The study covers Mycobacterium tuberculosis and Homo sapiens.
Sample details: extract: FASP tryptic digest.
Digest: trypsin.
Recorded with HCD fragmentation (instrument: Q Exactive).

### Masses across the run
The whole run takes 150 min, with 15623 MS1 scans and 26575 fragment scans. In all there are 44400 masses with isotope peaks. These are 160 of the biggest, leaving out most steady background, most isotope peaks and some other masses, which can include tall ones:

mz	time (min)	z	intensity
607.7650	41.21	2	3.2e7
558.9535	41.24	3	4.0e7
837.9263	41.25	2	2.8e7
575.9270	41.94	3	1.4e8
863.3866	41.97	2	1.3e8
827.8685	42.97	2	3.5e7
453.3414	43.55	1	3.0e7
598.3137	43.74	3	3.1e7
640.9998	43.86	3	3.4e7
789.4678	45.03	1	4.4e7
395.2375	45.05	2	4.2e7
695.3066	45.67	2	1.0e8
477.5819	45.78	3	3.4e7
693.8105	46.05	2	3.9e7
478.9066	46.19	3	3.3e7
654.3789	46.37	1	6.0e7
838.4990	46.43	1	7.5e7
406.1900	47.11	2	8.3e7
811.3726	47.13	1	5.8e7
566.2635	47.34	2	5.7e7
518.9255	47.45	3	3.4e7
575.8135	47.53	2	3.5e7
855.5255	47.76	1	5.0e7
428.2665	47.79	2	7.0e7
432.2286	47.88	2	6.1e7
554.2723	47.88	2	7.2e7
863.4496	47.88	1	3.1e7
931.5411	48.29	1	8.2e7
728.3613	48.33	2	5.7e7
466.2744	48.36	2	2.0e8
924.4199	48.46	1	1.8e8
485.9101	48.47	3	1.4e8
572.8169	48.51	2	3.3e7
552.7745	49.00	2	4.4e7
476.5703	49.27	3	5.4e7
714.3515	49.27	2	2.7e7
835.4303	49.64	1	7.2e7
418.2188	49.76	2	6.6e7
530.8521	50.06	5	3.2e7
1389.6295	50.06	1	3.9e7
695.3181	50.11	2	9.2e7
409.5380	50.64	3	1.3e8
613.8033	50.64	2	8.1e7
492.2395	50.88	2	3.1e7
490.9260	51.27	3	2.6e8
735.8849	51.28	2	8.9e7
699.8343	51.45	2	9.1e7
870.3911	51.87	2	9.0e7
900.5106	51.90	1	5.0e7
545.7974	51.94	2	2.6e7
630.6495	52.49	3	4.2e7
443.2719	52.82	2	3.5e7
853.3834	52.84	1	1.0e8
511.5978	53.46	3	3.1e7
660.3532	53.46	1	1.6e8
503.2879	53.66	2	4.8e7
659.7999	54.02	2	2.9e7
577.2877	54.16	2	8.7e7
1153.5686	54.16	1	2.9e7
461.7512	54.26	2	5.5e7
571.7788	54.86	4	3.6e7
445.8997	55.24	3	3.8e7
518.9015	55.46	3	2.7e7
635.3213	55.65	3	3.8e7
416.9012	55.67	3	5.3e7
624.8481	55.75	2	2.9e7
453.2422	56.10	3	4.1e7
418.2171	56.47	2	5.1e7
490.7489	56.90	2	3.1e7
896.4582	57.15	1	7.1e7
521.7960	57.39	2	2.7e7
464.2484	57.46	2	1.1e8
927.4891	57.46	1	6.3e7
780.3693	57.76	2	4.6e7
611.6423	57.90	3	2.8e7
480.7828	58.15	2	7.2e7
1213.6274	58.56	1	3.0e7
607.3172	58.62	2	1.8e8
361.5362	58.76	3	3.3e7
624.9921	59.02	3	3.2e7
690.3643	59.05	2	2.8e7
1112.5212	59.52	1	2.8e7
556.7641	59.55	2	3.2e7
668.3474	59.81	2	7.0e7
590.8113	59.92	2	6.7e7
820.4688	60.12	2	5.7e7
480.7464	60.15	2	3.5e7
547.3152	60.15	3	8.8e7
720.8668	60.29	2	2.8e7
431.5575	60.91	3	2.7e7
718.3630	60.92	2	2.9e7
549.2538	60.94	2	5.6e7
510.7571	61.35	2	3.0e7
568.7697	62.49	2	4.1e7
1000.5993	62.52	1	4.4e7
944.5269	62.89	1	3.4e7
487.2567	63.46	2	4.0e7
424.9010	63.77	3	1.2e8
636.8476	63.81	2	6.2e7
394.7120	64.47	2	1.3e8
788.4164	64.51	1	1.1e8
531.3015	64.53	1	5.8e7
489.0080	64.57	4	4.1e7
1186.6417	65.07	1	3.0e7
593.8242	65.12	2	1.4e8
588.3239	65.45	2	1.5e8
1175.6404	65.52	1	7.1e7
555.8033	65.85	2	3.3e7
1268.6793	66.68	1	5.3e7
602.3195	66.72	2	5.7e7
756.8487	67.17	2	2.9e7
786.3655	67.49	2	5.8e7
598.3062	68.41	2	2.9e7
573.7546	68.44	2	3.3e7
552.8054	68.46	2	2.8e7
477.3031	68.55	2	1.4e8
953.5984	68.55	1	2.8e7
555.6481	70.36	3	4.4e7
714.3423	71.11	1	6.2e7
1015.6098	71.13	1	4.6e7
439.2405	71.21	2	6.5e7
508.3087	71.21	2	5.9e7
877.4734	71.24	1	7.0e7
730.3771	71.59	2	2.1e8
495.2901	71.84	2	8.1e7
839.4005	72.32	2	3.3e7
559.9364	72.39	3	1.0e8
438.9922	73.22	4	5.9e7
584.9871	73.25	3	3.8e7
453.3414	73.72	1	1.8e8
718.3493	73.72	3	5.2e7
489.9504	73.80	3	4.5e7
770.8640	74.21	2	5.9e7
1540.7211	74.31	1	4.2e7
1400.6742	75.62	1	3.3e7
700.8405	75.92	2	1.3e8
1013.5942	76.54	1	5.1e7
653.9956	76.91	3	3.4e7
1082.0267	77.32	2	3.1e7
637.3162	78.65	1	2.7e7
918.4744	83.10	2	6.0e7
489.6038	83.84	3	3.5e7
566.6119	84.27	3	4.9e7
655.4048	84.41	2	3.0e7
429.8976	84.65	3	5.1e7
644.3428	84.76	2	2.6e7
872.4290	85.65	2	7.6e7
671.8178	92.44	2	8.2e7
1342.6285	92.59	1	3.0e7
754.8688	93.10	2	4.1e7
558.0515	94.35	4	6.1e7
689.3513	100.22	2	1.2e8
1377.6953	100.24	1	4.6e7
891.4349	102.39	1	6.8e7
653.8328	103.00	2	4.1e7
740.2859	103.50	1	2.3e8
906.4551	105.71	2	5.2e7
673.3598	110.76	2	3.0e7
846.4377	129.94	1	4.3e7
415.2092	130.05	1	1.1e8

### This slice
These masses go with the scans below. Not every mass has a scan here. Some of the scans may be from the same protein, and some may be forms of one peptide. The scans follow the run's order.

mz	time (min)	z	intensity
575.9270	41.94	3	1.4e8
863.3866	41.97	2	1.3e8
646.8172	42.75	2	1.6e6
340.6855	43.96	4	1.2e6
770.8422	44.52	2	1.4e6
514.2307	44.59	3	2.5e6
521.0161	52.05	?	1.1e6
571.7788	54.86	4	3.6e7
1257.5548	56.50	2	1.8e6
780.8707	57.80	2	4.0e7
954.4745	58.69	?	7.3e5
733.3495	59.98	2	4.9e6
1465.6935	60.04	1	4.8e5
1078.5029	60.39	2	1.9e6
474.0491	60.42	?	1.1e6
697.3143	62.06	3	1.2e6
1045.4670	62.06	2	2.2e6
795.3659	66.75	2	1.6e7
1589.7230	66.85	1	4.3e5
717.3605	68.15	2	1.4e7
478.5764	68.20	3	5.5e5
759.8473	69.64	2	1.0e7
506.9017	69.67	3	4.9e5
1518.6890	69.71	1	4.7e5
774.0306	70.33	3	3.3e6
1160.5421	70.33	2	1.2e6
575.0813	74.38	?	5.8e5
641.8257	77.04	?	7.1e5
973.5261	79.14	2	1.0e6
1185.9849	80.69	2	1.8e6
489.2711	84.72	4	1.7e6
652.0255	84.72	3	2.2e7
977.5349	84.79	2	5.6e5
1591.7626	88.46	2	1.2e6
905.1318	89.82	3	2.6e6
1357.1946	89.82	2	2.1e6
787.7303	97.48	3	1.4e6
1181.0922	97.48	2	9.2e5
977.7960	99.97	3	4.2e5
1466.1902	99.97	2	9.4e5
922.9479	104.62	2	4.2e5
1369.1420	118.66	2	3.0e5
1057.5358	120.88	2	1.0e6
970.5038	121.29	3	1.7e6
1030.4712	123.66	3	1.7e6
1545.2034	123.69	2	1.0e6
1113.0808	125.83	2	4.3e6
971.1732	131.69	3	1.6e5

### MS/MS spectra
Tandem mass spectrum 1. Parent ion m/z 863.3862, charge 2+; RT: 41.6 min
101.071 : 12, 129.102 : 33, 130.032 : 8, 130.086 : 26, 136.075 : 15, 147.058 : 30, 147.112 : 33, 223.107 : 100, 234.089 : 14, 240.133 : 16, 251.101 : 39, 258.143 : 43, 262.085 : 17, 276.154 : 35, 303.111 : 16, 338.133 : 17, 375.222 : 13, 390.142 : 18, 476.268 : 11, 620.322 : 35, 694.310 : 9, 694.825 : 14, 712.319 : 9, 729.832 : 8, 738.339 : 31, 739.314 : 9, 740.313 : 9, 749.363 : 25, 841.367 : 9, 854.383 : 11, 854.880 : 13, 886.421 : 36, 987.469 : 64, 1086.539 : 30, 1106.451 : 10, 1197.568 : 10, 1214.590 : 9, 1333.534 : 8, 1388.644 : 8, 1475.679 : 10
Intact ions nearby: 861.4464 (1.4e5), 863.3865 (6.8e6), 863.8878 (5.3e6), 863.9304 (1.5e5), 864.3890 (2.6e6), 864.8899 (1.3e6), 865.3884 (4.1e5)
Possible identities:
#1 SYSC(pam)QVTHEGSTVEK [very likely]
From: Immunoglobulin lambda constant 2 (IGLC2, P0DOY2) (or a close relative)
Fragment ions:
Imm-Q	101.071
y1-H2O	129.102
y1-NH3	130.086
Imm-Y	136.075
y1	147.112
a2	223.107
internal-SC(pam)-CO	234.089
b2	251.101
y2-H2O	258.143
internal-SC(pam)	262.085
y2	276.154
internal-C(pam)Q	303.111
b3	338.133
y3	375.222
internal-SC(pam)Q	390.142
y4	476.268
y6	620.322
y12²⁺	694.825
y13-NH3²⁺	729.832
y13²⁺	738.339
y7	749.363
p-H2O²⁺	854.383
p-NH3²⁺	854.880
y8	886.421
y9	987.469
y10	1086.539
b9	1106.451
y11-NH3	1197.568
y11	1214.590
b12-H2O	1333.534
y12	1388.644
y13	1475.679

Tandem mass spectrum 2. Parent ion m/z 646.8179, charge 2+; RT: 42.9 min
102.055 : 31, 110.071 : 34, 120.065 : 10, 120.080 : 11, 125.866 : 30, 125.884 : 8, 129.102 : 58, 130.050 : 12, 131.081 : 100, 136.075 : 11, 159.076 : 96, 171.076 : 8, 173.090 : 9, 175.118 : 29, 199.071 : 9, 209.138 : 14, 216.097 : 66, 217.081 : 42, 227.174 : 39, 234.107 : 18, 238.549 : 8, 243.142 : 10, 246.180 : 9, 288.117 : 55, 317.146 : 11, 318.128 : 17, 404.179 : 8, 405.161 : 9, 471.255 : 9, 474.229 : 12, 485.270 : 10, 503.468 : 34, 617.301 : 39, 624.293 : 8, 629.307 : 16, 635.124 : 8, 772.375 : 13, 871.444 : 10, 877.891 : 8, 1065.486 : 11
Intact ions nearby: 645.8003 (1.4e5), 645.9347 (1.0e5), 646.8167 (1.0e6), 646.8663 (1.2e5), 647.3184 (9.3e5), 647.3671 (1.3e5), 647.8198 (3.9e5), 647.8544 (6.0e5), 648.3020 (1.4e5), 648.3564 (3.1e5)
Possible identities:
#1 SAELNKEVSTNT [near certain]
From: Keratin, type I cytoskeletal 13 (KRT13, P13646) (or a close relative), a common contaminant
Fragment ions:
y1-H2O	102.055
y1	120.065
a2	131.081
b2	159.076
y2-H2O	216.097
y2-NH3	217.081
y2	234.107
internal-NK	243.142
b3	288.117
y3-H2O	317.146
y3-NH3	318.128
y4-H2O	404.179
y4-NH3	405.161
internal-NKEV	471.255
internal-ELNK	485.270
b7	772.375
b8	871.444

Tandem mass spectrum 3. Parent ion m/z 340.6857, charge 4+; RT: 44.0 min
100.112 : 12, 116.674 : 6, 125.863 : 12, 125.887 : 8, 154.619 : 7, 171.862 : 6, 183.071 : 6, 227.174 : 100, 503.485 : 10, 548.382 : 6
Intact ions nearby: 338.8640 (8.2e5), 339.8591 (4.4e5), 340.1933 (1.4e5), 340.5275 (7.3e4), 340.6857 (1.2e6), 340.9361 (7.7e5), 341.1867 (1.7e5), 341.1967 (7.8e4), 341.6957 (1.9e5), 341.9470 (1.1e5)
Possible identities: no peptide assigned

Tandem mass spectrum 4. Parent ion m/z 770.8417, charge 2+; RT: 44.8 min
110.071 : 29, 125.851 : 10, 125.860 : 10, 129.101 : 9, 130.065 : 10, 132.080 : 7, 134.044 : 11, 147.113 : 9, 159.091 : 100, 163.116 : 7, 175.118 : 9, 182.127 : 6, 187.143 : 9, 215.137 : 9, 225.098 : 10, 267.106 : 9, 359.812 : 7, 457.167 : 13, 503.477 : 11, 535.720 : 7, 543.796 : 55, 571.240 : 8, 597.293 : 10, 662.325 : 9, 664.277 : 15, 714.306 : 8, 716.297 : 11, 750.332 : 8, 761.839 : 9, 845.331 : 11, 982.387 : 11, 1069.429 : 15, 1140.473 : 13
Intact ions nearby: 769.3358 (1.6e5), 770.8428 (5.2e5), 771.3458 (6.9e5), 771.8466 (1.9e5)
Possible identities:
#1 LTWASHEKMHEGD [near certain]
From: Protein S100-A9 (S100A9, P06702)
Fragment ions:
Imm-H	110.071
y1	134.044
Imm-W	159.091
a2	187.143
b2	215.137
internal-SH	225.098
internal-HE	267.106
y4	457.167
y12²⁺	714.306
y6	716.297
p-H2O²⁺	761.839
y7	845.331
y8	982.387
y9	1069.429
y10	1140.473

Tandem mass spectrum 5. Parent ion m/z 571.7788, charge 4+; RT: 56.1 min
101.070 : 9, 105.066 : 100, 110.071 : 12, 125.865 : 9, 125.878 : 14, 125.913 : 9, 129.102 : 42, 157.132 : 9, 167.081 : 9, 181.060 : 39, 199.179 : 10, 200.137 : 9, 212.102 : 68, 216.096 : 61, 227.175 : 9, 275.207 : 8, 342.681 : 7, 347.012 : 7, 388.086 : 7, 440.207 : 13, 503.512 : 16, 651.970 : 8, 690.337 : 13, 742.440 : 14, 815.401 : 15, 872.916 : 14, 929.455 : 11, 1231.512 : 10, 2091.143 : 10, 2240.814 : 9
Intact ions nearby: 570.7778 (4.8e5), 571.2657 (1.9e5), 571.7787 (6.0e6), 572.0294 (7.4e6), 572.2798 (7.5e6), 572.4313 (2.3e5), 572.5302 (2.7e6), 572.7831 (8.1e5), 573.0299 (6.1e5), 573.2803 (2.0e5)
Possible identities:
#1 SQPNLDTC(pam)AFHEQPELQKK [long shot]
From: Cystatin-S (CST4, P01036) (or a close relative), if the peptide is right
Fragment ions:
Imm-Q	101.070
Imm-H	110.071
y1-H2O	129.102
b2	216.096
y2	275.207
internal-PNLD	440.207
y17³⁺	690.337
y6	742.440
y13²⁺	815.401
y14²⁺	872.916
y15²⁺	929.455

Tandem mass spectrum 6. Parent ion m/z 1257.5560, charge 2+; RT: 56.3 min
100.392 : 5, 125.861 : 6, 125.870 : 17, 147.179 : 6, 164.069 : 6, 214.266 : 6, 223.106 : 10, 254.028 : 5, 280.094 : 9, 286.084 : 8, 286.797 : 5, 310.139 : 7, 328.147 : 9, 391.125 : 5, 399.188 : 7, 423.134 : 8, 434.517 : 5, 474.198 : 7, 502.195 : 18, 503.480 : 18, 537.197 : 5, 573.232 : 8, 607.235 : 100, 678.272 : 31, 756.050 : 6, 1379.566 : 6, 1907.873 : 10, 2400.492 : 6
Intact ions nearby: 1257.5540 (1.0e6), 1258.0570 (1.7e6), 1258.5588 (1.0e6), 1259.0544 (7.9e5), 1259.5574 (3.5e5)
Possible identities:
#1 SYSCQVTHEGSTVEKTVAPTEC(pam)S [toss-up]
From: Immunoglobulin lambda constant 2 (IGLC2, P0DOY2) (or a close relative), if the peptide is right
Fragment ions:
a2	223.106
y2	280.094
a3	310.139
internal-PTE	328.147
y3-H2O	391.125
internal-APTE	399.188
b4-H2O	423.134
internal-PTEC(pam)	502.195
y5	607.235
y6	678.272
b13	1379.566
b18	1907.873

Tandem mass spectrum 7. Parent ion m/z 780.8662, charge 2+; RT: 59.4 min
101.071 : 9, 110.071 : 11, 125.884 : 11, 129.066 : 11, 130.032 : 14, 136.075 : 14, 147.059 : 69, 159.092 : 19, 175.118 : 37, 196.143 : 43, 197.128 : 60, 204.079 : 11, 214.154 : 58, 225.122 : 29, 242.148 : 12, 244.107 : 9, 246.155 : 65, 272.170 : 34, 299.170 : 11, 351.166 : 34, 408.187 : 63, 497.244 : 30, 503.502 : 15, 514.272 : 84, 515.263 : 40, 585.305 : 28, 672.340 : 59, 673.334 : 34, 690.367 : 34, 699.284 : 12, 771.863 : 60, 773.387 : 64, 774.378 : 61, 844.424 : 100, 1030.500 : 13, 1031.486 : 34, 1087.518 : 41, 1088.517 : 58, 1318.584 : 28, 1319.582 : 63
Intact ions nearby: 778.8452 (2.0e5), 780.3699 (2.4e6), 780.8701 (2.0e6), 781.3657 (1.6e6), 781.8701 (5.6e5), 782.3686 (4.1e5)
Possible identities:
#1 QLGCGWAM(ox)LAPGNAR [toss-up]
From: Scavenger receptor cysteine-rich domain-containing protein DMBT1 (DMBT1, Q9UGM3), if the peptide is right
Fragment ions:
a1	101.071
Imm-W	159.092
y1	175.118
a2	214.154
b2-NH3	225.122
b2	242.148
y2	246.155
b3	299.170
y5-NH3	497.244
y5	514.272
y6	585.305
b7-NH3	699.284
p-H2O²⁺	771.863
y13	1319.582

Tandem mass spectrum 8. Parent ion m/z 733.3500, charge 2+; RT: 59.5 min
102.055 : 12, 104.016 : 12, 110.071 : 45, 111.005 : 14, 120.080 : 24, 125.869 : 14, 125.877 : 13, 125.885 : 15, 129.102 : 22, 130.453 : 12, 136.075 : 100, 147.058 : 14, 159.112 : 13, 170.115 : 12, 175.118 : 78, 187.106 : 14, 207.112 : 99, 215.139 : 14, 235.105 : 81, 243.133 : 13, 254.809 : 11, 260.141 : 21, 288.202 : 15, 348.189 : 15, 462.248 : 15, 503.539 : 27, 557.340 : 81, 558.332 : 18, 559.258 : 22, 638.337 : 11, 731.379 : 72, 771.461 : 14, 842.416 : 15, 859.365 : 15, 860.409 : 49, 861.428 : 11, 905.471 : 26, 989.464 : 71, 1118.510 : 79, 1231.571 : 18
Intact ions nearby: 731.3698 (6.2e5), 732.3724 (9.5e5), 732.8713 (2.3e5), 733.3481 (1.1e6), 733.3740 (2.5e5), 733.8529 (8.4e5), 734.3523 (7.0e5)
Possible identities:
#1 AYLEEEC(pam)PATLR [very likely]
From: Zinc-alpha-2-glycoprotein (AZGP1, P25311)
Fragment ions:
Imm-E	102.055
Imm-Y	136.075
y1	175.118
a2	207.112
internal-TL	215.139
b2	235.105
internal-LE	243.133
y2	288.202
b3	348.189
y5	557.340
y6	731.379
y7-H2O	842.416
y7	860.409
y8	989.464
y9	1118.510
y10	1231.571

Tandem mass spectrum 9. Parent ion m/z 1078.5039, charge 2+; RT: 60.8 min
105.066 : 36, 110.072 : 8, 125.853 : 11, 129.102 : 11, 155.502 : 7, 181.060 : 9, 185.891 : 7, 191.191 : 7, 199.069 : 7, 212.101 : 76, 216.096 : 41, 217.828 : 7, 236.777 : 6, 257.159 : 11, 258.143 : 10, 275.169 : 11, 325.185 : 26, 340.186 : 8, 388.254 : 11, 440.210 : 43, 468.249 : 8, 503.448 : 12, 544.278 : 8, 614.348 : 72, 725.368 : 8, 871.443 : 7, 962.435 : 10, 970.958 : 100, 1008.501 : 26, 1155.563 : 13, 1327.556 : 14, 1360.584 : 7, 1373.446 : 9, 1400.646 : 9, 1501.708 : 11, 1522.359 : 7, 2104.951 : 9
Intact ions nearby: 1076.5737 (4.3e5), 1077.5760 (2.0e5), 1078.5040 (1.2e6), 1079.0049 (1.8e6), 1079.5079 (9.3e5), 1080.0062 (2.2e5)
Possible identities:
#1 SQPNLDTC(pam)AFHEQPELQK [likely]
From: Cystatin-S (CST4, P01036) (or a close relative), if the peptide is right
Fragment ions:
Imm-H	110.072
y1-H2O	129.102
b2-NH3	199.069
internal-PN	212.101
b2	216.096
y2-H2O	257.159
y2-NH3	258.143
y2	275.169
internal-PNL	325.185
internal-PEL	340.186
y3	388.254
internal-PNLD	440.210
y5	614.348
y6-NH3	725.368
y7	871.443
y16-NH3²⁺	962.435
y16²⁺	970.958
y8	1008.501
y9	1155.563
y11	1400.646
y12	1501.708

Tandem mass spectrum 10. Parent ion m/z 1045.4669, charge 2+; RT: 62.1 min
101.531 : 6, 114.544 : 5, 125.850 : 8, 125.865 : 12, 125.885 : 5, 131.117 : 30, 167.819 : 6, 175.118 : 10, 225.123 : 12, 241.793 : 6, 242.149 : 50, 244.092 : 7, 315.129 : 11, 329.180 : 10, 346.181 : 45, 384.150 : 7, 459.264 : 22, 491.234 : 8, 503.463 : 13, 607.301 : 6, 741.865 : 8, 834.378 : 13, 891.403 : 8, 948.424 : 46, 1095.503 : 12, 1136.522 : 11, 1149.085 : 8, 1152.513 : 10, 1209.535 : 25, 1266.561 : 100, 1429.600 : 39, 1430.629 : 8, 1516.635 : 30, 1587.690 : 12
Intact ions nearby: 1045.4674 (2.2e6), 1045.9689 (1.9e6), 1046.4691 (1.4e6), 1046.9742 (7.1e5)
Possible identities:
#1 LQSSSASYGGGFGGGSCQLGGGR [near certain]
From: Keratin, type I cytoskeletal 13 (KRT13, P13646) (or a close relative), a common contaminant
Fragment ions:
y1	175.118
b2-NH3	225.123
b2	242.149
b3	329.180
y4	346.181
y5	459.264
y9	834.378
y10	891.403
y11	948.424
y12	1095.503
y13	1152.513
y14	1209.535
y15	1266.561
y16	1429.600
y17	1516.635
y18	1587.690

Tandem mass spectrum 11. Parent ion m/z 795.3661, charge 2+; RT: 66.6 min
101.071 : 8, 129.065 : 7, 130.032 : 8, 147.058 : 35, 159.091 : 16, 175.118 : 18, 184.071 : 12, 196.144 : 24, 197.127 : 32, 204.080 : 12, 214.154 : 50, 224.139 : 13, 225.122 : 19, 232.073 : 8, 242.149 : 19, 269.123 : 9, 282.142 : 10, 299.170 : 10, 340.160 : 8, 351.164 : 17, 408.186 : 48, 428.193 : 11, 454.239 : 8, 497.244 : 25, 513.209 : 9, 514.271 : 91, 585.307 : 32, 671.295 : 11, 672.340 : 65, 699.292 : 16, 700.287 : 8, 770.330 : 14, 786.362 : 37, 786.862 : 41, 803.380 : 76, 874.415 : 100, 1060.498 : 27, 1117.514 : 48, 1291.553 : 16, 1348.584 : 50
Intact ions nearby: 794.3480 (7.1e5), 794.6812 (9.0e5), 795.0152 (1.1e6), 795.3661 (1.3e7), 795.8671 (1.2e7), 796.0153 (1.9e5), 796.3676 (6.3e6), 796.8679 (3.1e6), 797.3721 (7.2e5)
Possible identities:
#1 QLGC(pam)GWAMSAPGNAR [very likely]
From: Scavenger receptor cysteine-rich domain-containing protein DMBT1 (DMBT1, Q9UGM3)
Fragment ions:
a1	101.071
Imm-W	159.091
y1	175.118
internal-GC(pam)-CO	204.080
a2	214.154
b2-H2O	224.139
b2-NH3	225.122
internal-GC(pam)	232.073
b2	242.149
internal-PGN	269.123
b3-NH3	282.142
b3	299.170
internal-APGN	340.160
y5-NH3	497.244
b5-NH3	513.209
y5	514.271
y6	585.307
y7	672.340
b6-NH3	699.292
b7-NH3	770.330
p-H2O²⁺	786.362
p-H2O²⁺ M+1	786.862
y8	803.380
y9	874.415
y10	1060.498
y11	1117.514
y12	1291.553
y13	1348.584

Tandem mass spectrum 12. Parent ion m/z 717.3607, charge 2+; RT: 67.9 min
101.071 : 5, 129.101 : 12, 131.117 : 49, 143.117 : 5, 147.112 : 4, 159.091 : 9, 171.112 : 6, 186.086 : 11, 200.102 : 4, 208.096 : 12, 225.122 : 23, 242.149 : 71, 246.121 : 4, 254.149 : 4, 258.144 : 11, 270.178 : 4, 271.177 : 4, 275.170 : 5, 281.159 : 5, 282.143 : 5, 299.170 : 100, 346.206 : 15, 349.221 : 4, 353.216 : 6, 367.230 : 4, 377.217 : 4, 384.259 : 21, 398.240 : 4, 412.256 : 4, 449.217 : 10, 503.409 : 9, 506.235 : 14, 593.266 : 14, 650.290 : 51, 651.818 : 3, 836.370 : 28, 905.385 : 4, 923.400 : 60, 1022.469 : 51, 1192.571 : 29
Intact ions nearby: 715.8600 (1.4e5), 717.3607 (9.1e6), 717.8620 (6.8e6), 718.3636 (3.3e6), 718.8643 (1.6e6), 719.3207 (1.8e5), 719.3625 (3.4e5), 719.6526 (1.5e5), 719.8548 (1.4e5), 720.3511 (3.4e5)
Possible identities:
#1 LQGIVSWGSGCAQK [near certain]
From: Serine protease 1 (PRSS1, P00760, Bos taurus), a common contaminant
Fragment ions:
Imm-Q	101.071
y1-H2O	129.101
internal-GI-CO	143.117
y1	147.112
Imm-W	159.091
internal-GI	171.112
internal-QG	186.086
internal-AQ	200.102
b2-NH3	225.122
b2	242.149
y2-NH3	258.144
internal-GIV	270.178
a3	271.177
y2	275.170
b3-H2O	281.159
b3-NH3	282.143
b3	299.170
y3	346.206
a4	384.259
internal-QGIV	398.240
b4	412.256
y4	449.217
y5	506.235
y6	593.266
y7	650.290
y13-H2O²⁺	651.818
y8	836.370
y9-H2O	905.385
y9	923.400
y10	1022.469
y12	1192.571

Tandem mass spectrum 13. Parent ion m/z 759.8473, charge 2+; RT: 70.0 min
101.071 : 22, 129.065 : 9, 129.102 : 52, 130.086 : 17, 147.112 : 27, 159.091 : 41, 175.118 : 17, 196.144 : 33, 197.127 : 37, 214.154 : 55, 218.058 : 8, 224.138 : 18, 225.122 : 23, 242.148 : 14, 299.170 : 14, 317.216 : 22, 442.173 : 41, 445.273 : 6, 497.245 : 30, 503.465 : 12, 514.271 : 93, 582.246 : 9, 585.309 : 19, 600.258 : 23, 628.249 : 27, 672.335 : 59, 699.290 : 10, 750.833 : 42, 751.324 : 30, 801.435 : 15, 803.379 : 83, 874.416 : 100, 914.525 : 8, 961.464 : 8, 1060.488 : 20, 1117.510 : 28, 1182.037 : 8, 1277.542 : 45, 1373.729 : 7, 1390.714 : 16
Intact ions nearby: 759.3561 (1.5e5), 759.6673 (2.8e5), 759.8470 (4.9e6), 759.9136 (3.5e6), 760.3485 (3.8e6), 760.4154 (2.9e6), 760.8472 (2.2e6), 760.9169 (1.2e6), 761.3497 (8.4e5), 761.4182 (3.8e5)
Relative to scan 11, the neutral mass is about 71.04 Da lighter. The peaks in common include scan 11's y1, y5, y6, y7, y8, y9, y10 and y11. Shifted by that mass: scan 11's y13 to 1277.542.
Possible identities:
#1 QLGCGWAMSAPGNAR [near certain]
From: Scavenger receptor cysteine-rich domain-containing protein DMBT1 (DMBT1, Q9UGM3)
Fragment ions:
a1	101.071
Imm-W	159.091
y1	175.118
a2	214.154
internal-GCG	218.058
b2-H2O	224.138
b2-NH3	225.122
b2	242.148
b3	299.170
b5-NH3	442.173
y5-NH3	497.245
y5	514.271
y6	585.309
b6-NH3	628.249
y7	672.335
b7-NH3	699.290
p-H2O²⁺	750.833
p-NH3²⁺	751.324
y8	803.379
y9	874.416
y10	1060.488
y11	1117.510
y13	1277.542
Further peaks fit a co-eluting peptide: KGGSFQLNELQGLK [z=2] - y1 147.112, y3 317.216, y4 445.273, y7 801.435, y8 914.525, b9 961.464, y13 1390.714

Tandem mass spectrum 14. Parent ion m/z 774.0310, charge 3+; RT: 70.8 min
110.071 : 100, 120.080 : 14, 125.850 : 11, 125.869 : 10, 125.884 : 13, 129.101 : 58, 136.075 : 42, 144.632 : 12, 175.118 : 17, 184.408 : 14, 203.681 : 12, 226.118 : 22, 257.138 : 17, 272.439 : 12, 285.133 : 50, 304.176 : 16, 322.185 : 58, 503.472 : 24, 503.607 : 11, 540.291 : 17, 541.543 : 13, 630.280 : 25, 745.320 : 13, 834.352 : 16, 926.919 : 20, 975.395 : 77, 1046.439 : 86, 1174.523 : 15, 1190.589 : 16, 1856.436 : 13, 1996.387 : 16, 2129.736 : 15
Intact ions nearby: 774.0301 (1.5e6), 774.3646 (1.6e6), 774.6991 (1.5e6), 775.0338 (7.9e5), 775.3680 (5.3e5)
Possible identities:
#1 ALHFAISEYNKATEDEYYR [near certain]
From: Cystatin-S (CST4, P01036)
Fragment ions:
Imm-H	110.071
Imm-F	120.080
Imm-Y	136.075
y1	175.118
internal-HF-CO	257.138
internal-HF	285.133
b3-H2O	304.176
b3	322.185
b5	540.291
y4	630.280
y5	745.320
y13²⁺	834.352
y7	975.395
y8	1046.439
y9	1174.523

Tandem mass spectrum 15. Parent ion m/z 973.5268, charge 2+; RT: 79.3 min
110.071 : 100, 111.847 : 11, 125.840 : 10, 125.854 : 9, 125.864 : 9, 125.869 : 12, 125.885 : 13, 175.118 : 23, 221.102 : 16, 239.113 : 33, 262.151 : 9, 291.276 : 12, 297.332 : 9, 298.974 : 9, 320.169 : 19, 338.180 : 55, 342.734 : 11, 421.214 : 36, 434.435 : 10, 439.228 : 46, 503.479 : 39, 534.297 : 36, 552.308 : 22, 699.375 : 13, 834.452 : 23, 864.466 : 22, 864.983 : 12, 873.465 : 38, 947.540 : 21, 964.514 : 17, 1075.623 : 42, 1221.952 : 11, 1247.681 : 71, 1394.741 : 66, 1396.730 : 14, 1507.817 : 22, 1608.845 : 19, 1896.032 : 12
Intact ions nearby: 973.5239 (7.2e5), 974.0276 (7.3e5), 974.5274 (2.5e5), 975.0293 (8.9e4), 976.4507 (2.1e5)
Possible identities:
#1 SLHTLFGDKLC(pam)TVATLR [likely]
From: Albumin (ALB, P02768), if the peptide is right
Fragment ions:
Imm-H	110.071
y1	175.118
internal-HT-H2O	221.102
internal-HT	239.113
b3-H2O	320.169
b3	338.180
b4-H2O	421.214
b4	439.228
b5-H2O	534.297
b5	552.308
b6	699.375
y7	834.452
y15-H2O²⁺	864.466
y15²⁺	873.465
y8	947.540
p-H2O²⁺	964.514
y9	1075.623
y11	1247.681
y12	1394.741
y13	1507.817

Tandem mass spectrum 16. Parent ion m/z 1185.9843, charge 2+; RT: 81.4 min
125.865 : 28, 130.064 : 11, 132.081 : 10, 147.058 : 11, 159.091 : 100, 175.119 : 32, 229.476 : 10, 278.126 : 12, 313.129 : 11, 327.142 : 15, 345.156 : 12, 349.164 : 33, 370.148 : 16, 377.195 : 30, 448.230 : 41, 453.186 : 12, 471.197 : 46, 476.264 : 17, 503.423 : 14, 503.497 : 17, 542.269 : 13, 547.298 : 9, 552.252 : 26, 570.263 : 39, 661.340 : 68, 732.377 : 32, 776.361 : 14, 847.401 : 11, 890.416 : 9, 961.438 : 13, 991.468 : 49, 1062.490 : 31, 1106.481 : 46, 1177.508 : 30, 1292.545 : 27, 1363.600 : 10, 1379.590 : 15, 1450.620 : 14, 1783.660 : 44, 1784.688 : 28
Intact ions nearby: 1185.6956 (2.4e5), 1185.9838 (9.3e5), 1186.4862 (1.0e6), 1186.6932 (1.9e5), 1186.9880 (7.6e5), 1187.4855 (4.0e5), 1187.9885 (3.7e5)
Possible identities:
#1 GSWGTVCDDSWDTNDANVVC(pam)R [likely]
From: Scavenger receptor cysteine-rich domain-containing protein DMBT1 (DMBT1, Q9UGM3), if the peptide is right
Fragment ions:
Imm-W	159.091
y1	175.119
b3-H2O	313.129
internal-WGT-H2O	327.142
internal-WGT	345.156
y2	349.164
b4-H2O	370.148
y3	448.230
b5-H2O	471.197
y4	547.298
b6-H2O	570.263
y5	661.340
y6	732.377
y7	847.401
y8	961.438
y9	1062.490
y10	1177.508
y11	1363.600
y12	1450.620
y15	1783.660

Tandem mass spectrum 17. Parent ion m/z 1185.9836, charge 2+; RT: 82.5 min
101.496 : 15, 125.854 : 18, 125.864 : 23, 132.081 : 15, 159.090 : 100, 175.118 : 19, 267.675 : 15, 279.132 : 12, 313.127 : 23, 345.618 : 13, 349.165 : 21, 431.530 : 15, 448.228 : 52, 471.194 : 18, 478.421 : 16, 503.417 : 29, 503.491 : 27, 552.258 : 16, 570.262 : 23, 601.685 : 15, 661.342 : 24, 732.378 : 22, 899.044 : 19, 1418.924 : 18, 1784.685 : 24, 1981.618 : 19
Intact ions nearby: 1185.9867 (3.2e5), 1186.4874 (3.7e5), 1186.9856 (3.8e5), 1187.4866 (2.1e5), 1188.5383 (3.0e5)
Possible identities:
#1 GSWGTVCDDSWDTNDANVVC(pam)R [toss-up]
From: Scavenger receptor cysteine-rich domain-containing protein DMBT1 (DMBT1, Q9UGM3), if the peptide is right
Fragment ions:
Imm-W	159.090
y1	175.118
b3-H2O	313.127
y2	349.165
y3	448.228
b5-H2O	471.194
b6-H2O	570.262
y5	661.342
y6	732.378

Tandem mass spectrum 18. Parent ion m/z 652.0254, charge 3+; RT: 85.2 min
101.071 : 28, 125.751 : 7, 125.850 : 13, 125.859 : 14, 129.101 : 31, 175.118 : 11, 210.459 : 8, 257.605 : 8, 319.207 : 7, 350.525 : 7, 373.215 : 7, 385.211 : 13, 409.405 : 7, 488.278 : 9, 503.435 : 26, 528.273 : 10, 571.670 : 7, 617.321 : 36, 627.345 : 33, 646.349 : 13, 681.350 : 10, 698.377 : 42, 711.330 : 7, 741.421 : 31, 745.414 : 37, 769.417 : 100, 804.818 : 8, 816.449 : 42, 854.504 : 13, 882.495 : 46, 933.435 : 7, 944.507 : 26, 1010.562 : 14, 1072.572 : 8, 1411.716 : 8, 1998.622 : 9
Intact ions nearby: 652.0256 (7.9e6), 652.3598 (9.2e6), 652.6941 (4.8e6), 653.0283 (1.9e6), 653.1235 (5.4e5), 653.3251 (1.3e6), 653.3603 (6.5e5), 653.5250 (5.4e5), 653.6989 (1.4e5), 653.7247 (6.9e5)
Possible identities:
#1 RVELEAALQQAKEELAR [near certain]
From: Keratin, type II cytoskeletal 4 (KRT4, P19013) (or a close relative), a common contaminant
Fragment ions:
Imm-Q	101.071
y1	175.118
y6²⁺	373.215
b7²⁺	385.211
y4	488.278
y9-NH3²⁺	528.273
y5	617.321
b5	627.345
p-NH3³⁺	646.349
b6-NH3	681.350
b6	698.377
a7	741.421
y6	745.414
b7	769.417
y7	816.449
a8	854.504
b8	882.495
y8	944.507
b9	1010.562
y9	1072.572

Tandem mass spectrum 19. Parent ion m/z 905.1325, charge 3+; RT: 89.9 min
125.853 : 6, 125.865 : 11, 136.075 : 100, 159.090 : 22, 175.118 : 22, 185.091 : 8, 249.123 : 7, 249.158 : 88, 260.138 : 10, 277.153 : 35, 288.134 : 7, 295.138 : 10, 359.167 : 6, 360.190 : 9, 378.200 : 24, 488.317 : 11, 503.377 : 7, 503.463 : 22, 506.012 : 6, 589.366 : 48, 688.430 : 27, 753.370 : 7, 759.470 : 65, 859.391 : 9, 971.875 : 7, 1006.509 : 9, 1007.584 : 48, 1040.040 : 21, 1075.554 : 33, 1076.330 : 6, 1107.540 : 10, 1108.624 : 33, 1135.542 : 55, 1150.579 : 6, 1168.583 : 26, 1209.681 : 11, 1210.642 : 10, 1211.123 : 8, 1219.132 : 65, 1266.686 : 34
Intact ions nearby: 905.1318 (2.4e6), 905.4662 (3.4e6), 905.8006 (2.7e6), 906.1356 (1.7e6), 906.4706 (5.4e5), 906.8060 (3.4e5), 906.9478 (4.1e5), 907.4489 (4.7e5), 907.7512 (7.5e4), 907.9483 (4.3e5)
Possible identities:
#1 YLTWASRQEPSQGTTTFAVTSILR [near certain]
From: Immunoglobulin heavy constant alpha 1 (IGHA1, P01876)
Fragment ions:
Imm-Y	136.075
Imm-W	159.090
y1	175.118
internal-PS	185.091
internal-TF	249.123
a2	249.158
internal-TW-CO	260.138
b2	277.153
internal-TW	288.134
internal-TWA	359.167
b3-H2O	360.190
b3	378.200
y4	488.317
y5	589.366
y6	688.430
y7	759.470
b8	1006.509
y9	1007.584
y19²⁺	1040.040
y20²⁺	1075.554
y10	1108.624
b9	1135.542
y21²⁺	1168.583
y11	1209.681
y22²⁺	1219.132
y12	1266.686

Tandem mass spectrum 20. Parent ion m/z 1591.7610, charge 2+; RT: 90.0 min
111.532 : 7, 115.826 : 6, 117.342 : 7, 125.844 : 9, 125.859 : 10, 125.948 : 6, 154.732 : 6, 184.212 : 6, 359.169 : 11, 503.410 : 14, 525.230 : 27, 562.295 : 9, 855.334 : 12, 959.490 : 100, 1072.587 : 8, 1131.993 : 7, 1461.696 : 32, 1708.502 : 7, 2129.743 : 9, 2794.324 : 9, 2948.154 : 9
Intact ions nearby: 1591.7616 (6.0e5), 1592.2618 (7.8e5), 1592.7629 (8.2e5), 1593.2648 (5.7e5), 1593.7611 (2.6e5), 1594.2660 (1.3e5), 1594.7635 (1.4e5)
Possible identities:
#1 NFPPSQDASGDLYTTSSQLTLPATQC(pam)LAGK [long shot]
From: Immunoglobulin heavy constant alpha 1 (IGHA1, P01876), if the peptide is right
Fragment ions:
b3	359.169
internal-PPSQD	525.230
y5	562.295
y9	959.490
y10	1072.587

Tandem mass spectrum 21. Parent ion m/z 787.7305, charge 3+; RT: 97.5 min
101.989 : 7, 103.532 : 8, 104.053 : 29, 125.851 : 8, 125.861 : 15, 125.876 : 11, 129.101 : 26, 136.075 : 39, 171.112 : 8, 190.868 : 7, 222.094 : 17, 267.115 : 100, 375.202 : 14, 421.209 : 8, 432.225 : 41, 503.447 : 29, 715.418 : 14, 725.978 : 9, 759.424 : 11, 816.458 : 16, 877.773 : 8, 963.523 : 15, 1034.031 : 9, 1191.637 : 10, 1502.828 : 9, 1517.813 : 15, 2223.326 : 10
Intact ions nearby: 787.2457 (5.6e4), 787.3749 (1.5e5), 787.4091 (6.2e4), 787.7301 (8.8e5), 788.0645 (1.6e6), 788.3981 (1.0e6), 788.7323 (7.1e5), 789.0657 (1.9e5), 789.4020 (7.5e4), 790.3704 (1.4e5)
Possible identities:
#1 MYYSAVEPTKDIFTGLIGPMK [very likely]
From: Ceruloplasmin (CP, P00450)
Fragment ions:
Imm-M	104.053
y1-H2O	129.101
Imm-Y	136.075
internal-AV	171.112
a2	267.115
y3	375.202
y4	432.225
y7	715.418
y14²⁺	759.424
y8	816.458
y9	963.523
y19²⁺	1034.031
y11	1191.637
y14	1517.813

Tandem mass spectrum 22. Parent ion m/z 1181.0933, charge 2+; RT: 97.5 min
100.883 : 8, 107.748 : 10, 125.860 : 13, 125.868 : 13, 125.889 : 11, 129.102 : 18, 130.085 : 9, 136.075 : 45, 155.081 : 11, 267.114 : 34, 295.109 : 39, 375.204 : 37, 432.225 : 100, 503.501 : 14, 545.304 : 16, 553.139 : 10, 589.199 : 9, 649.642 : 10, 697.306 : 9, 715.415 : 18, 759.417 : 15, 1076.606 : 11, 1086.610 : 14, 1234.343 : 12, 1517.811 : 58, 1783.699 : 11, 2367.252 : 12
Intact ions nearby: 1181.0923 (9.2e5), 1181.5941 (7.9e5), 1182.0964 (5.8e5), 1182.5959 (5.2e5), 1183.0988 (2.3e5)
The same neutral mass as scan 21, in a different charge state and at about the same time. Recurring here: scan 21's y3, y4, y7, y14 and y14²⁺.
Possible identities:
#1 MYYSAVEPTKDIFTGLIGPMK [very likely]
From: Ceruloplasmin (CP, P00450)
Fragment ions:
y1-H2O	129.102
y1-NH3	130.085
Imm-Y	136.075
internal-GP	155.081
a2	267.114
b2	295.109
y3	375.204
y4	432.225
y5	545.304
b6-H2O	697.306
y7	715.415
y14²⁺	759.417
y10	1076.606
y14	1517.811

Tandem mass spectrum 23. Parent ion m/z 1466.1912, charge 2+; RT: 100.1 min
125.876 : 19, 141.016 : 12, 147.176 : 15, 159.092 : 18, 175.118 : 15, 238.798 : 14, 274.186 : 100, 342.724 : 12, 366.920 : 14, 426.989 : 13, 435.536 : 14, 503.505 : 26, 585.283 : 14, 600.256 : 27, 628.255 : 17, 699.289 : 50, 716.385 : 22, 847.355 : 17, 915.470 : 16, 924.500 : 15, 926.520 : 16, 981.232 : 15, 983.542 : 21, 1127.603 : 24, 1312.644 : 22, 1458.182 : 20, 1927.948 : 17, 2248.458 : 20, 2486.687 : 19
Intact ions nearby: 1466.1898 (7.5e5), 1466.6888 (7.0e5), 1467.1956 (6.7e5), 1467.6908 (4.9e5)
Possible identities:
#1 QLGCGWAMSAPGNAQFGQGSGPIVLDDVR [very likely]
From: Scavenger receptor cysteine-rich domain-containing protein DMBT1 (DMBT1, Q9UGM3)
Fragment ions:
Imm-W	159.092
y1	175.118
y2	274.186
b6-NH3	628.255
b7-NH3	699.289
y6	716.385
b8	847.355
y18²⁺	915.470
y8	926.520
y9	983.542
y11	1127.603

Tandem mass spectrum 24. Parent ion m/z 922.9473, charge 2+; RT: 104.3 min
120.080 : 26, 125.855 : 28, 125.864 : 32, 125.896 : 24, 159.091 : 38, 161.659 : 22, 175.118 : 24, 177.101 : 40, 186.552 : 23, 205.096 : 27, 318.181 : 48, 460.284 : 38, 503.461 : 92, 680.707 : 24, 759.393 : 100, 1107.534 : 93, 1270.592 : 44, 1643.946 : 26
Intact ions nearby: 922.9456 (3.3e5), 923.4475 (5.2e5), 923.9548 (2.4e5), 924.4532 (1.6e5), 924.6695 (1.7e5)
Possible identities:
#1 GFLAWYNSFPSDATLR [very likely]
From: Scavenger receptor cysteine-rich domain-containing protein DMBT1 (DMBT1, Q9UGM3)
Fragment ions:
Imm-F	120.080
Imm-W	159.091
y1	175.118
a2	177.101
b2	205.096
b3	318.181
y4	460.284
y7	759.393
y10	1107.534
b11	1270.592

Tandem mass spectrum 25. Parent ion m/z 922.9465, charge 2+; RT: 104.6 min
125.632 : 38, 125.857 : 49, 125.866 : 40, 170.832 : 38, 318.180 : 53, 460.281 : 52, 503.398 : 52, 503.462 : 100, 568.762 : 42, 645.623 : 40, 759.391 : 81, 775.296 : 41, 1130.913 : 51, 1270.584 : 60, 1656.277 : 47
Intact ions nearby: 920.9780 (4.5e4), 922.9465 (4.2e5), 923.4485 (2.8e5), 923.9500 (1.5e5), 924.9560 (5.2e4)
The same precursor as scan 24 and at about the same time. Recurring here: scan 24's b3, b11, y4 and y7.
Possible identities:
#1 GFLAWYNSFPSDATLR [toss-up]
From: Scavenger receptor cysteine-rich domain-containing protein DMBT1 (DMBT1, Q9UGM3), if the peptide is right
Fragment ions:
b3	318.180
y4	460.281
y7	759.391
b11	1270.584

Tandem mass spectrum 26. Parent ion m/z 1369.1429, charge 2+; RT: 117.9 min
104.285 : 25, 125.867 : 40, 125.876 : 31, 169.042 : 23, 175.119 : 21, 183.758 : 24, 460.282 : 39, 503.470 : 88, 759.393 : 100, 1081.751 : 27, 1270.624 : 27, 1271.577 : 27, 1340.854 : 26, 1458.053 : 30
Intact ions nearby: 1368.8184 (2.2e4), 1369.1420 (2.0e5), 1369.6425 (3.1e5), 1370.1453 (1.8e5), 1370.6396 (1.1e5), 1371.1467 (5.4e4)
Compared with scan 24, the neutral mass is about 892.39 Da heavier. Recurring here: scan 24's y1, y4 and y7.
Possible identities:
#1 SDISFQNTGFLAWYNSFPSDATLR [toss-up]
From: Scavenger receptor cysteine-rich domain-containing protein DMBT1 (DMBT1, Q9UGM3), if the peptide is right
Fragment ions:
y1	175.119
y4	460.282
y7	759.393
y11	1270.624

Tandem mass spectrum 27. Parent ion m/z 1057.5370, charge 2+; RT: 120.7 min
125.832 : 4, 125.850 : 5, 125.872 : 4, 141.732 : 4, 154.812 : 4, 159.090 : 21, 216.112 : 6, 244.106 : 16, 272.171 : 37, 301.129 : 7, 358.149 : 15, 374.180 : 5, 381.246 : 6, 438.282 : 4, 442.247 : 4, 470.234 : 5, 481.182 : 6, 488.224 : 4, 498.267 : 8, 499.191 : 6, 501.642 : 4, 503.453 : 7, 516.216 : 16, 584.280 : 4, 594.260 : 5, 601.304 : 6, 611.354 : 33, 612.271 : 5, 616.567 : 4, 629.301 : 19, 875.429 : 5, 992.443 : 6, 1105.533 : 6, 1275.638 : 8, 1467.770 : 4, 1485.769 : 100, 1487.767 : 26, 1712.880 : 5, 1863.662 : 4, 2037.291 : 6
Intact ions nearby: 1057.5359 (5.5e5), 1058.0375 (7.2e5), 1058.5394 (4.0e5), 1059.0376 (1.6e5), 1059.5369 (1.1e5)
Possible identities:
#1 SAGWNIPIGLLYCDLPEPR [near certain]
From: Serotransferrin (TF, P02787)
Fragment ions:
Imm-W	159.090
internal-GW-CO	216.112
internal-GW	244.106
y2	272.171
internal-WN	301.129
internal-GWN	358.149
internal-IPIG	381.246
a5	488.224
y4	498.267
b5-NH3	499.191
b5	516.216
y10-NH3²⁺	601.304
y5	611.354
b6-NH3	612.271
b6	629.301
y8	992.443
y9	1105.533
y11	1275.638
y13-H2O	1467.770
y13	1485.769
y15	1712.880

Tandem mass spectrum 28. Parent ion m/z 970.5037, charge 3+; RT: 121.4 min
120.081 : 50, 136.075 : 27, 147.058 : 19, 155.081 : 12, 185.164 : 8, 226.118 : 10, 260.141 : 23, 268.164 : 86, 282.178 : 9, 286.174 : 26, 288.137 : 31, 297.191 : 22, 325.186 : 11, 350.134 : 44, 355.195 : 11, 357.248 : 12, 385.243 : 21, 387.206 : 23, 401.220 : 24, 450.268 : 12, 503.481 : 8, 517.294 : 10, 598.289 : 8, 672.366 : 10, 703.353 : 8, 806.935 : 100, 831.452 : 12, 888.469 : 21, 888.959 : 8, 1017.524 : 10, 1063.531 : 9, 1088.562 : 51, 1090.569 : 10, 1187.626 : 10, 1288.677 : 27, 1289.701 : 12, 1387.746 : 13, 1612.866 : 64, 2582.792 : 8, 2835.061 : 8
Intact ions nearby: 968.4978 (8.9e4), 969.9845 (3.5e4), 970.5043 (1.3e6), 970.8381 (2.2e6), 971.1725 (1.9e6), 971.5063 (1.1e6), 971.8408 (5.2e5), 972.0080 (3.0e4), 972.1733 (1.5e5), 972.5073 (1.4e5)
Possible identities:
#1 ATLVC(pam)LISDFYPGAVTVAWKADSSPVK [likely]
From: Immunoglobulin lambda constant 2 (IGLC2, P0DOY2) (or a close relative), if the peptide is right
Fragment ions:
Imm-F	120.081
Imm-Y	136.075
b2-H2O	155.081
internal-PGA	226.118
internal-C(pam)L-CO	260.141
b3-H2O	268.164
b3	286.174
internal-C(pam)L	288.137
internal-PGAV	325.186
internal-SDF	350.134
a4	357.248
b4	385.243
internal-LVC(pam)	387.206
internal-C(pam)LI	401.220
y5	517.294
b6	672.366
y7	703.353
y16²⁺	806.935
y8	831.452
y17²⁺	888.469
y9	1017.524
y10	1088.562
y11	1187.626
y12	1288.677
y13	1387.746
y16	1612.866

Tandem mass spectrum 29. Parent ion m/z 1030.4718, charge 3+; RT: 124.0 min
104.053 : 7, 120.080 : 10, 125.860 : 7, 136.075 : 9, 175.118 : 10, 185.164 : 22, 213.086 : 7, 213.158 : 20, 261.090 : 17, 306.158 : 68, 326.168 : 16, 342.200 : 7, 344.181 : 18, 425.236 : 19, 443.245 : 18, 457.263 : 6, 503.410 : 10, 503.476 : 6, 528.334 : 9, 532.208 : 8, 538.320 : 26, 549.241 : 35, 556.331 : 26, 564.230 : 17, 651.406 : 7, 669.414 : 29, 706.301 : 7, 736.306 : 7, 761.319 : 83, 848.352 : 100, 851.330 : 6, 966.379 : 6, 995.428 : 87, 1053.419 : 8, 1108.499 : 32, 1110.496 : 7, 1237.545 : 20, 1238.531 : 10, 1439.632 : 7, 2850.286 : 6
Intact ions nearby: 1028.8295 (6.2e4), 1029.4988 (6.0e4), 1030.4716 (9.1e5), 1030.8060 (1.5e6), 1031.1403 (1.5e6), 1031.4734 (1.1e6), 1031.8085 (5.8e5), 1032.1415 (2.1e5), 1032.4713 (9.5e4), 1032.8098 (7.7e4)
Possible identities:
#1 VIETLLMDTPSSYEAAMELFSPDQDMR [near certain]
From: Uteroglobin (SCGB1A1, P11684)
Fragment ions:
Imm-M	104.053
Imm-F	120.080
Imm-Y	136.075
y1	175.118
a2	185.164
internal-PD	213.086
b2	213.158
internal-ME	261.090
y2	306.158
internal-IET-H2O	326.168
b3	342.200
internal-IET	344.181
b4-H2O	425.236
b4	443.245
internal-IETL	457.263
a5	528.334
b5-H2O	538.320
y4	549.241
b5	556.331
internal-PSSYE	564.230
b6-H2O	651.406
b6	669.414
y6	761.319
y7	848.352
y8	995.428
y9	1108.499
y10	1237.545
y12	1439.632

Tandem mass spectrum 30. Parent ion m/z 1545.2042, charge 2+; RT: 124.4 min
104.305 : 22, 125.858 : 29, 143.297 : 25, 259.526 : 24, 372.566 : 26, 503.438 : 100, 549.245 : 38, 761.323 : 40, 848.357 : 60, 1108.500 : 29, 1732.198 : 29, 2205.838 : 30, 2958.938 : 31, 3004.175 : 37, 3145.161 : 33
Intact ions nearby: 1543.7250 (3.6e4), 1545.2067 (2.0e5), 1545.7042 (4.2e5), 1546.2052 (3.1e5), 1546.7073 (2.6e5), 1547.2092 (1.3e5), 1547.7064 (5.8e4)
The same neutral mass as scan 29, in a different charge state and at about the same time. Shared peaks include that scan's y4, y6, y7 and y9.
Possible identities:
#1 VIETLLMDTPSSYEAAMELFSPDQDMR [toss-up]
From: Uteroglobin (SCGB1A1, P11684), if the peptide is right
Fragment ions:
y4	549.245
y6	761.323
y7	848.357
y9	1108.500

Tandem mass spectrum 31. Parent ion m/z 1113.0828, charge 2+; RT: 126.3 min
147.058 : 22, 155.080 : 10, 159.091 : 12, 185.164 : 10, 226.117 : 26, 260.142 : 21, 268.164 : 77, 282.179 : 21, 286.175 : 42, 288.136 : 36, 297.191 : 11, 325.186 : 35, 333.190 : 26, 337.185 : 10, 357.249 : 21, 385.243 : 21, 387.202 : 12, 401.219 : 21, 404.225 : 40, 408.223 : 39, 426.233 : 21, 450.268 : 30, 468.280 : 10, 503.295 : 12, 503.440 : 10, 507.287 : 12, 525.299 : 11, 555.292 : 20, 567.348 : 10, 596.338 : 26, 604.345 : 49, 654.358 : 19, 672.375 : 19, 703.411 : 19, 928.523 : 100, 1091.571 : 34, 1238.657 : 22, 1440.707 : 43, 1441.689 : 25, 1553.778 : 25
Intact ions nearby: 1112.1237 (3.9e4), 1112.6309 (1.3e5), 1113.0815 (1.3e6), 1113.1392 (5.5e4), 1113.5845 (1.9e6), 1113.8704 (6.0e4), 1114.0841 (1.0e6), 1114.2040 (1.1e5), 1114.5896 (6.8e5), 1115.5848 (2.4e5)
Possible identities:
#1 ATLVCLISDFYPGAVTVAWKA [long shot]
From: Immunoglobulin lambda constant 2 (IGLC2, P0DOY2) (or a close relative), if the peptide is right
Fragment ions:
b2-H2O	155.080
Imm-W	159.091
internal-PGA	226.117
b3-H2O	268.164
b3	286.175
internal-PGAV	325.186
a4	357.249
b4	385.243
y3-NH3	387.202
y3	404.225
internal-PGAVT	426.233
internal-PGAVTV	525.299

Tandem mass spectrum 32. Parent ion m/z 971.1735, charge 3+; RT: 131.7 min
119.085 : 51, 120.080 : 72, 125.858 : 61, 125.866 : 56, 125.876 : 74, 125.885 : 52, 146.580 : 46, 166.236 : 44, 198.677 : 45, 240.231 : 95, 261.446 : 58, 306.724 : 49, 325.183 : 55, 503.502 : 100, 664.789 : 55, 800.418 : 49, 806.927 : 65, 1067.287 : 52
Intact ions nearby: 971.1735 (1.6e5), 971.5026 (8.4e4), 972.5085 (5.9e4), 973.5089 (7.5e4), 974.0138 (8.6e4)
Possible identities: unassigned

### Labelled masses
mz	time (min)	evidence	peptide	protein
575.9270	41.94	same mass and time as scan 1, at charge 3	SYSC(pam)QVTHEGSTVEK	IGLC2 (or a close relative)
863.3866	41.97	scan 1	SYSC(pam)QVTHEGSTVEK	IGLC2 (or a close relative)
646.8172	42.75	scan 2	SAELNKEVSTNT	KRT13 (or a close relative), a contaminant
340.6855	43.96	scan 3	unknown	-
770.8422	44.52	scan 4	LTWASHEKMHEGD	S100A9
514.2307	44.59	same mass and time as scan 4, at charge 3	LTWASHEKMHEGD	S100A9
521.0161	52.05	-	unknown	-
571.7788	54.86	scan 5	SQPNLDTC(pam)AFHEQPELQKK (only a guess)	CST4 (or a close relative), if the peptide is right
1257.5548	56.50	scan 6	SYSCQVTHEGSTVEKTVAPTEC(pam)S (only a guess)	IGLC2 (or a close relative), if the peptide is right
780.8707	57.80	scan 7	QLGCGWAM(ox)LAPGNAR (uncertain)	DMBT1, if the peptide is right
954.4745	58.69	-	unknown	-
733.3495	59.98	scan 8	AYLEEEC(pam)PATLR	AZGP1
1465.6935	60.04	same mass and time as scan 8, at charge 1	AYLEEEC(pam)PATLR	AZGP1
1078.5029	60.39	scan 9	SQPNLDTC(pam)AFHEQPELQK (uncertain)	CST4 (or a close relative), if the peptide is right
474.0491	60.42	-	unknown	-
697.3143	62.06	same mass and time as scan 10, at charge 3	LQSSSASYGGGFGGGSCQLGGGR	KRT13 (or a close relative), a contaminant
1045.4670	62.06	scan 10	LQSSSASYGGGFGGGSCQLGGGR	KRT13 (or a close relative), a contaminant
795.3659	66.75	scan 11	QLGC(pam)GWAMSAPGNAR	DMBT1
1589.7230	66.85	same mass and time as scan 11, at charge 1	QLGC(pam)GWAMSAPGNAR	DMBT1
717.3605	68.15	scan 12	LQGIVSWGSGCAQK	PRSS1 of Bos taurus, a contaminant
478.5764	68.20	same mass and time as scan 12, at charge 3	LQGIVSWGSGCAQK	PRSS1 of Bos taurus, a contaminant
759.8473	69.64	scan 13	QLGCGWAMSAPGNAR	DMBT1
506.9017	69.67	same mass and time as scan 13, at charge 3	QLGCGWAMSAPGNAR	DMBT1
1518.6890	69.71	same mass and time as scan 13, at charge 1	QLGCGWAMSAPGNAR	DMBT1
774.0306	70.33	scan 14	ALHFAISEYNKATEDEYYR	CST4
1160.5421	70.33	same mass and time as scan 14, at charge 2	ALHFAISEYNKATEDEYYR	CST4
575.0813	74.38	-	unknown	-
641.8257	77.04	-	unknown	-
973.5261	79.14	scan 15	SLHTLFGDKLC(pam)TVATLR (uncertain)	ALB, if the peptide is right
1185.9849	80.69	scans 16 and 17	GSWGTVCDDSWDTNDANVVC(pam)R (uncertain)	DMBT1, if the peptide is right
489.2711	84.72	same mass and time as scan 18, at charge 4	RVELEAALQQAKEELAR	KRT4 (or a close relative), a contaminant
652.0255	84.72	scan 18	RVELEAALQQAKEELAR	KRT4 (or a close relative), a contaminant
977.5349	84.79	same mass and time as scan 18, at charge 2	RVELEAALQQAKEELAR	KRT4 (or a close relative), a contaminant
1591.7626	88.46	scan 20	NFPPSQDASGDLYTTSSQLTLPATQC(pam)LAGK (only a guess)	IGHA1, if the peptide is right
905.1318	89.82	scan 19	YLTWASRQEPSQGTTTFAVTSILR	IGHA1
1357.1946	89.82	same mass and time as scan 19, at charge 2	YLTWASRQEPSQGTTTFAVTSILR	IGHA1
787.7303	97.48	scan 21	MYYSAVEPTKDIFTGLIGPMK	CP
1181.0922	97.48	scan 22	MYYSAVEPTKDIFTGLIGPMK	CP
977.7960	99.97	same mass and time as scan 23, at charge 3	QLGCGWAMSAPGNAQFGQGSGPIVLDDVR	DMBT1
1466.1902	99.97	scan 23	QLGCGWAMSAPGNAQFGQGSGPIVLDDVR	DMBT1
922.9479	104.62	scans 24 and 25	GFLAWYNSFPSDATLR	DMBT1
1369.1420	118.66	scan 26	SDISFQNTGFLAWYNSFPSDATLR (uncertain)	DMBT1, if the peptide is right
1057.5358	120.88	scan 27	SAGWNIPIGLLYCDLPEPR	TF
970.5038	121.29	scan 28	ATLVC(pam)LISDFYPGAVTVAWKADSSPVK (uncertain)	IGLC2 (or a close relative), if the peptide is right
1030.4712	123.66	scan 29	VIETLLMDTPSSYEAAMELFSPDQDMR	SCGB1A1
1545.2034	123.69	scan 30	VIETLLMDTPSSYEAAMELFSPDQDMR (uncertain)	SCGB1A1, if the peptide is right
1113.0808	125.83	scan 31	ATLVCLISDFYPGAVTVAWKA (only a guess)	IGLC2 (or a close relative), if the peptide is right
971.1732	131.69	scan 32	unknown	-

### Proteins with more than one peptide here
- Scans 2 and 10: 2 peptides of Keratin, type I cytoskeletal 13 (KRT13, P13646), a common contaminant. These scans cover residues 5-27 and 300-311 of its 458 residues.
- Scans 11, 13, 23 and 24: 3 peptides of Scavenger receptor cysteine-rich domain-containing protein DMBT1 (DMBT1, Q9UGM3). These scans cover residues 274-302, 1033-1047 and 1869-1884 of its 2413 residues. Scans 7, 16, 17, 25 and 26 may belong here too.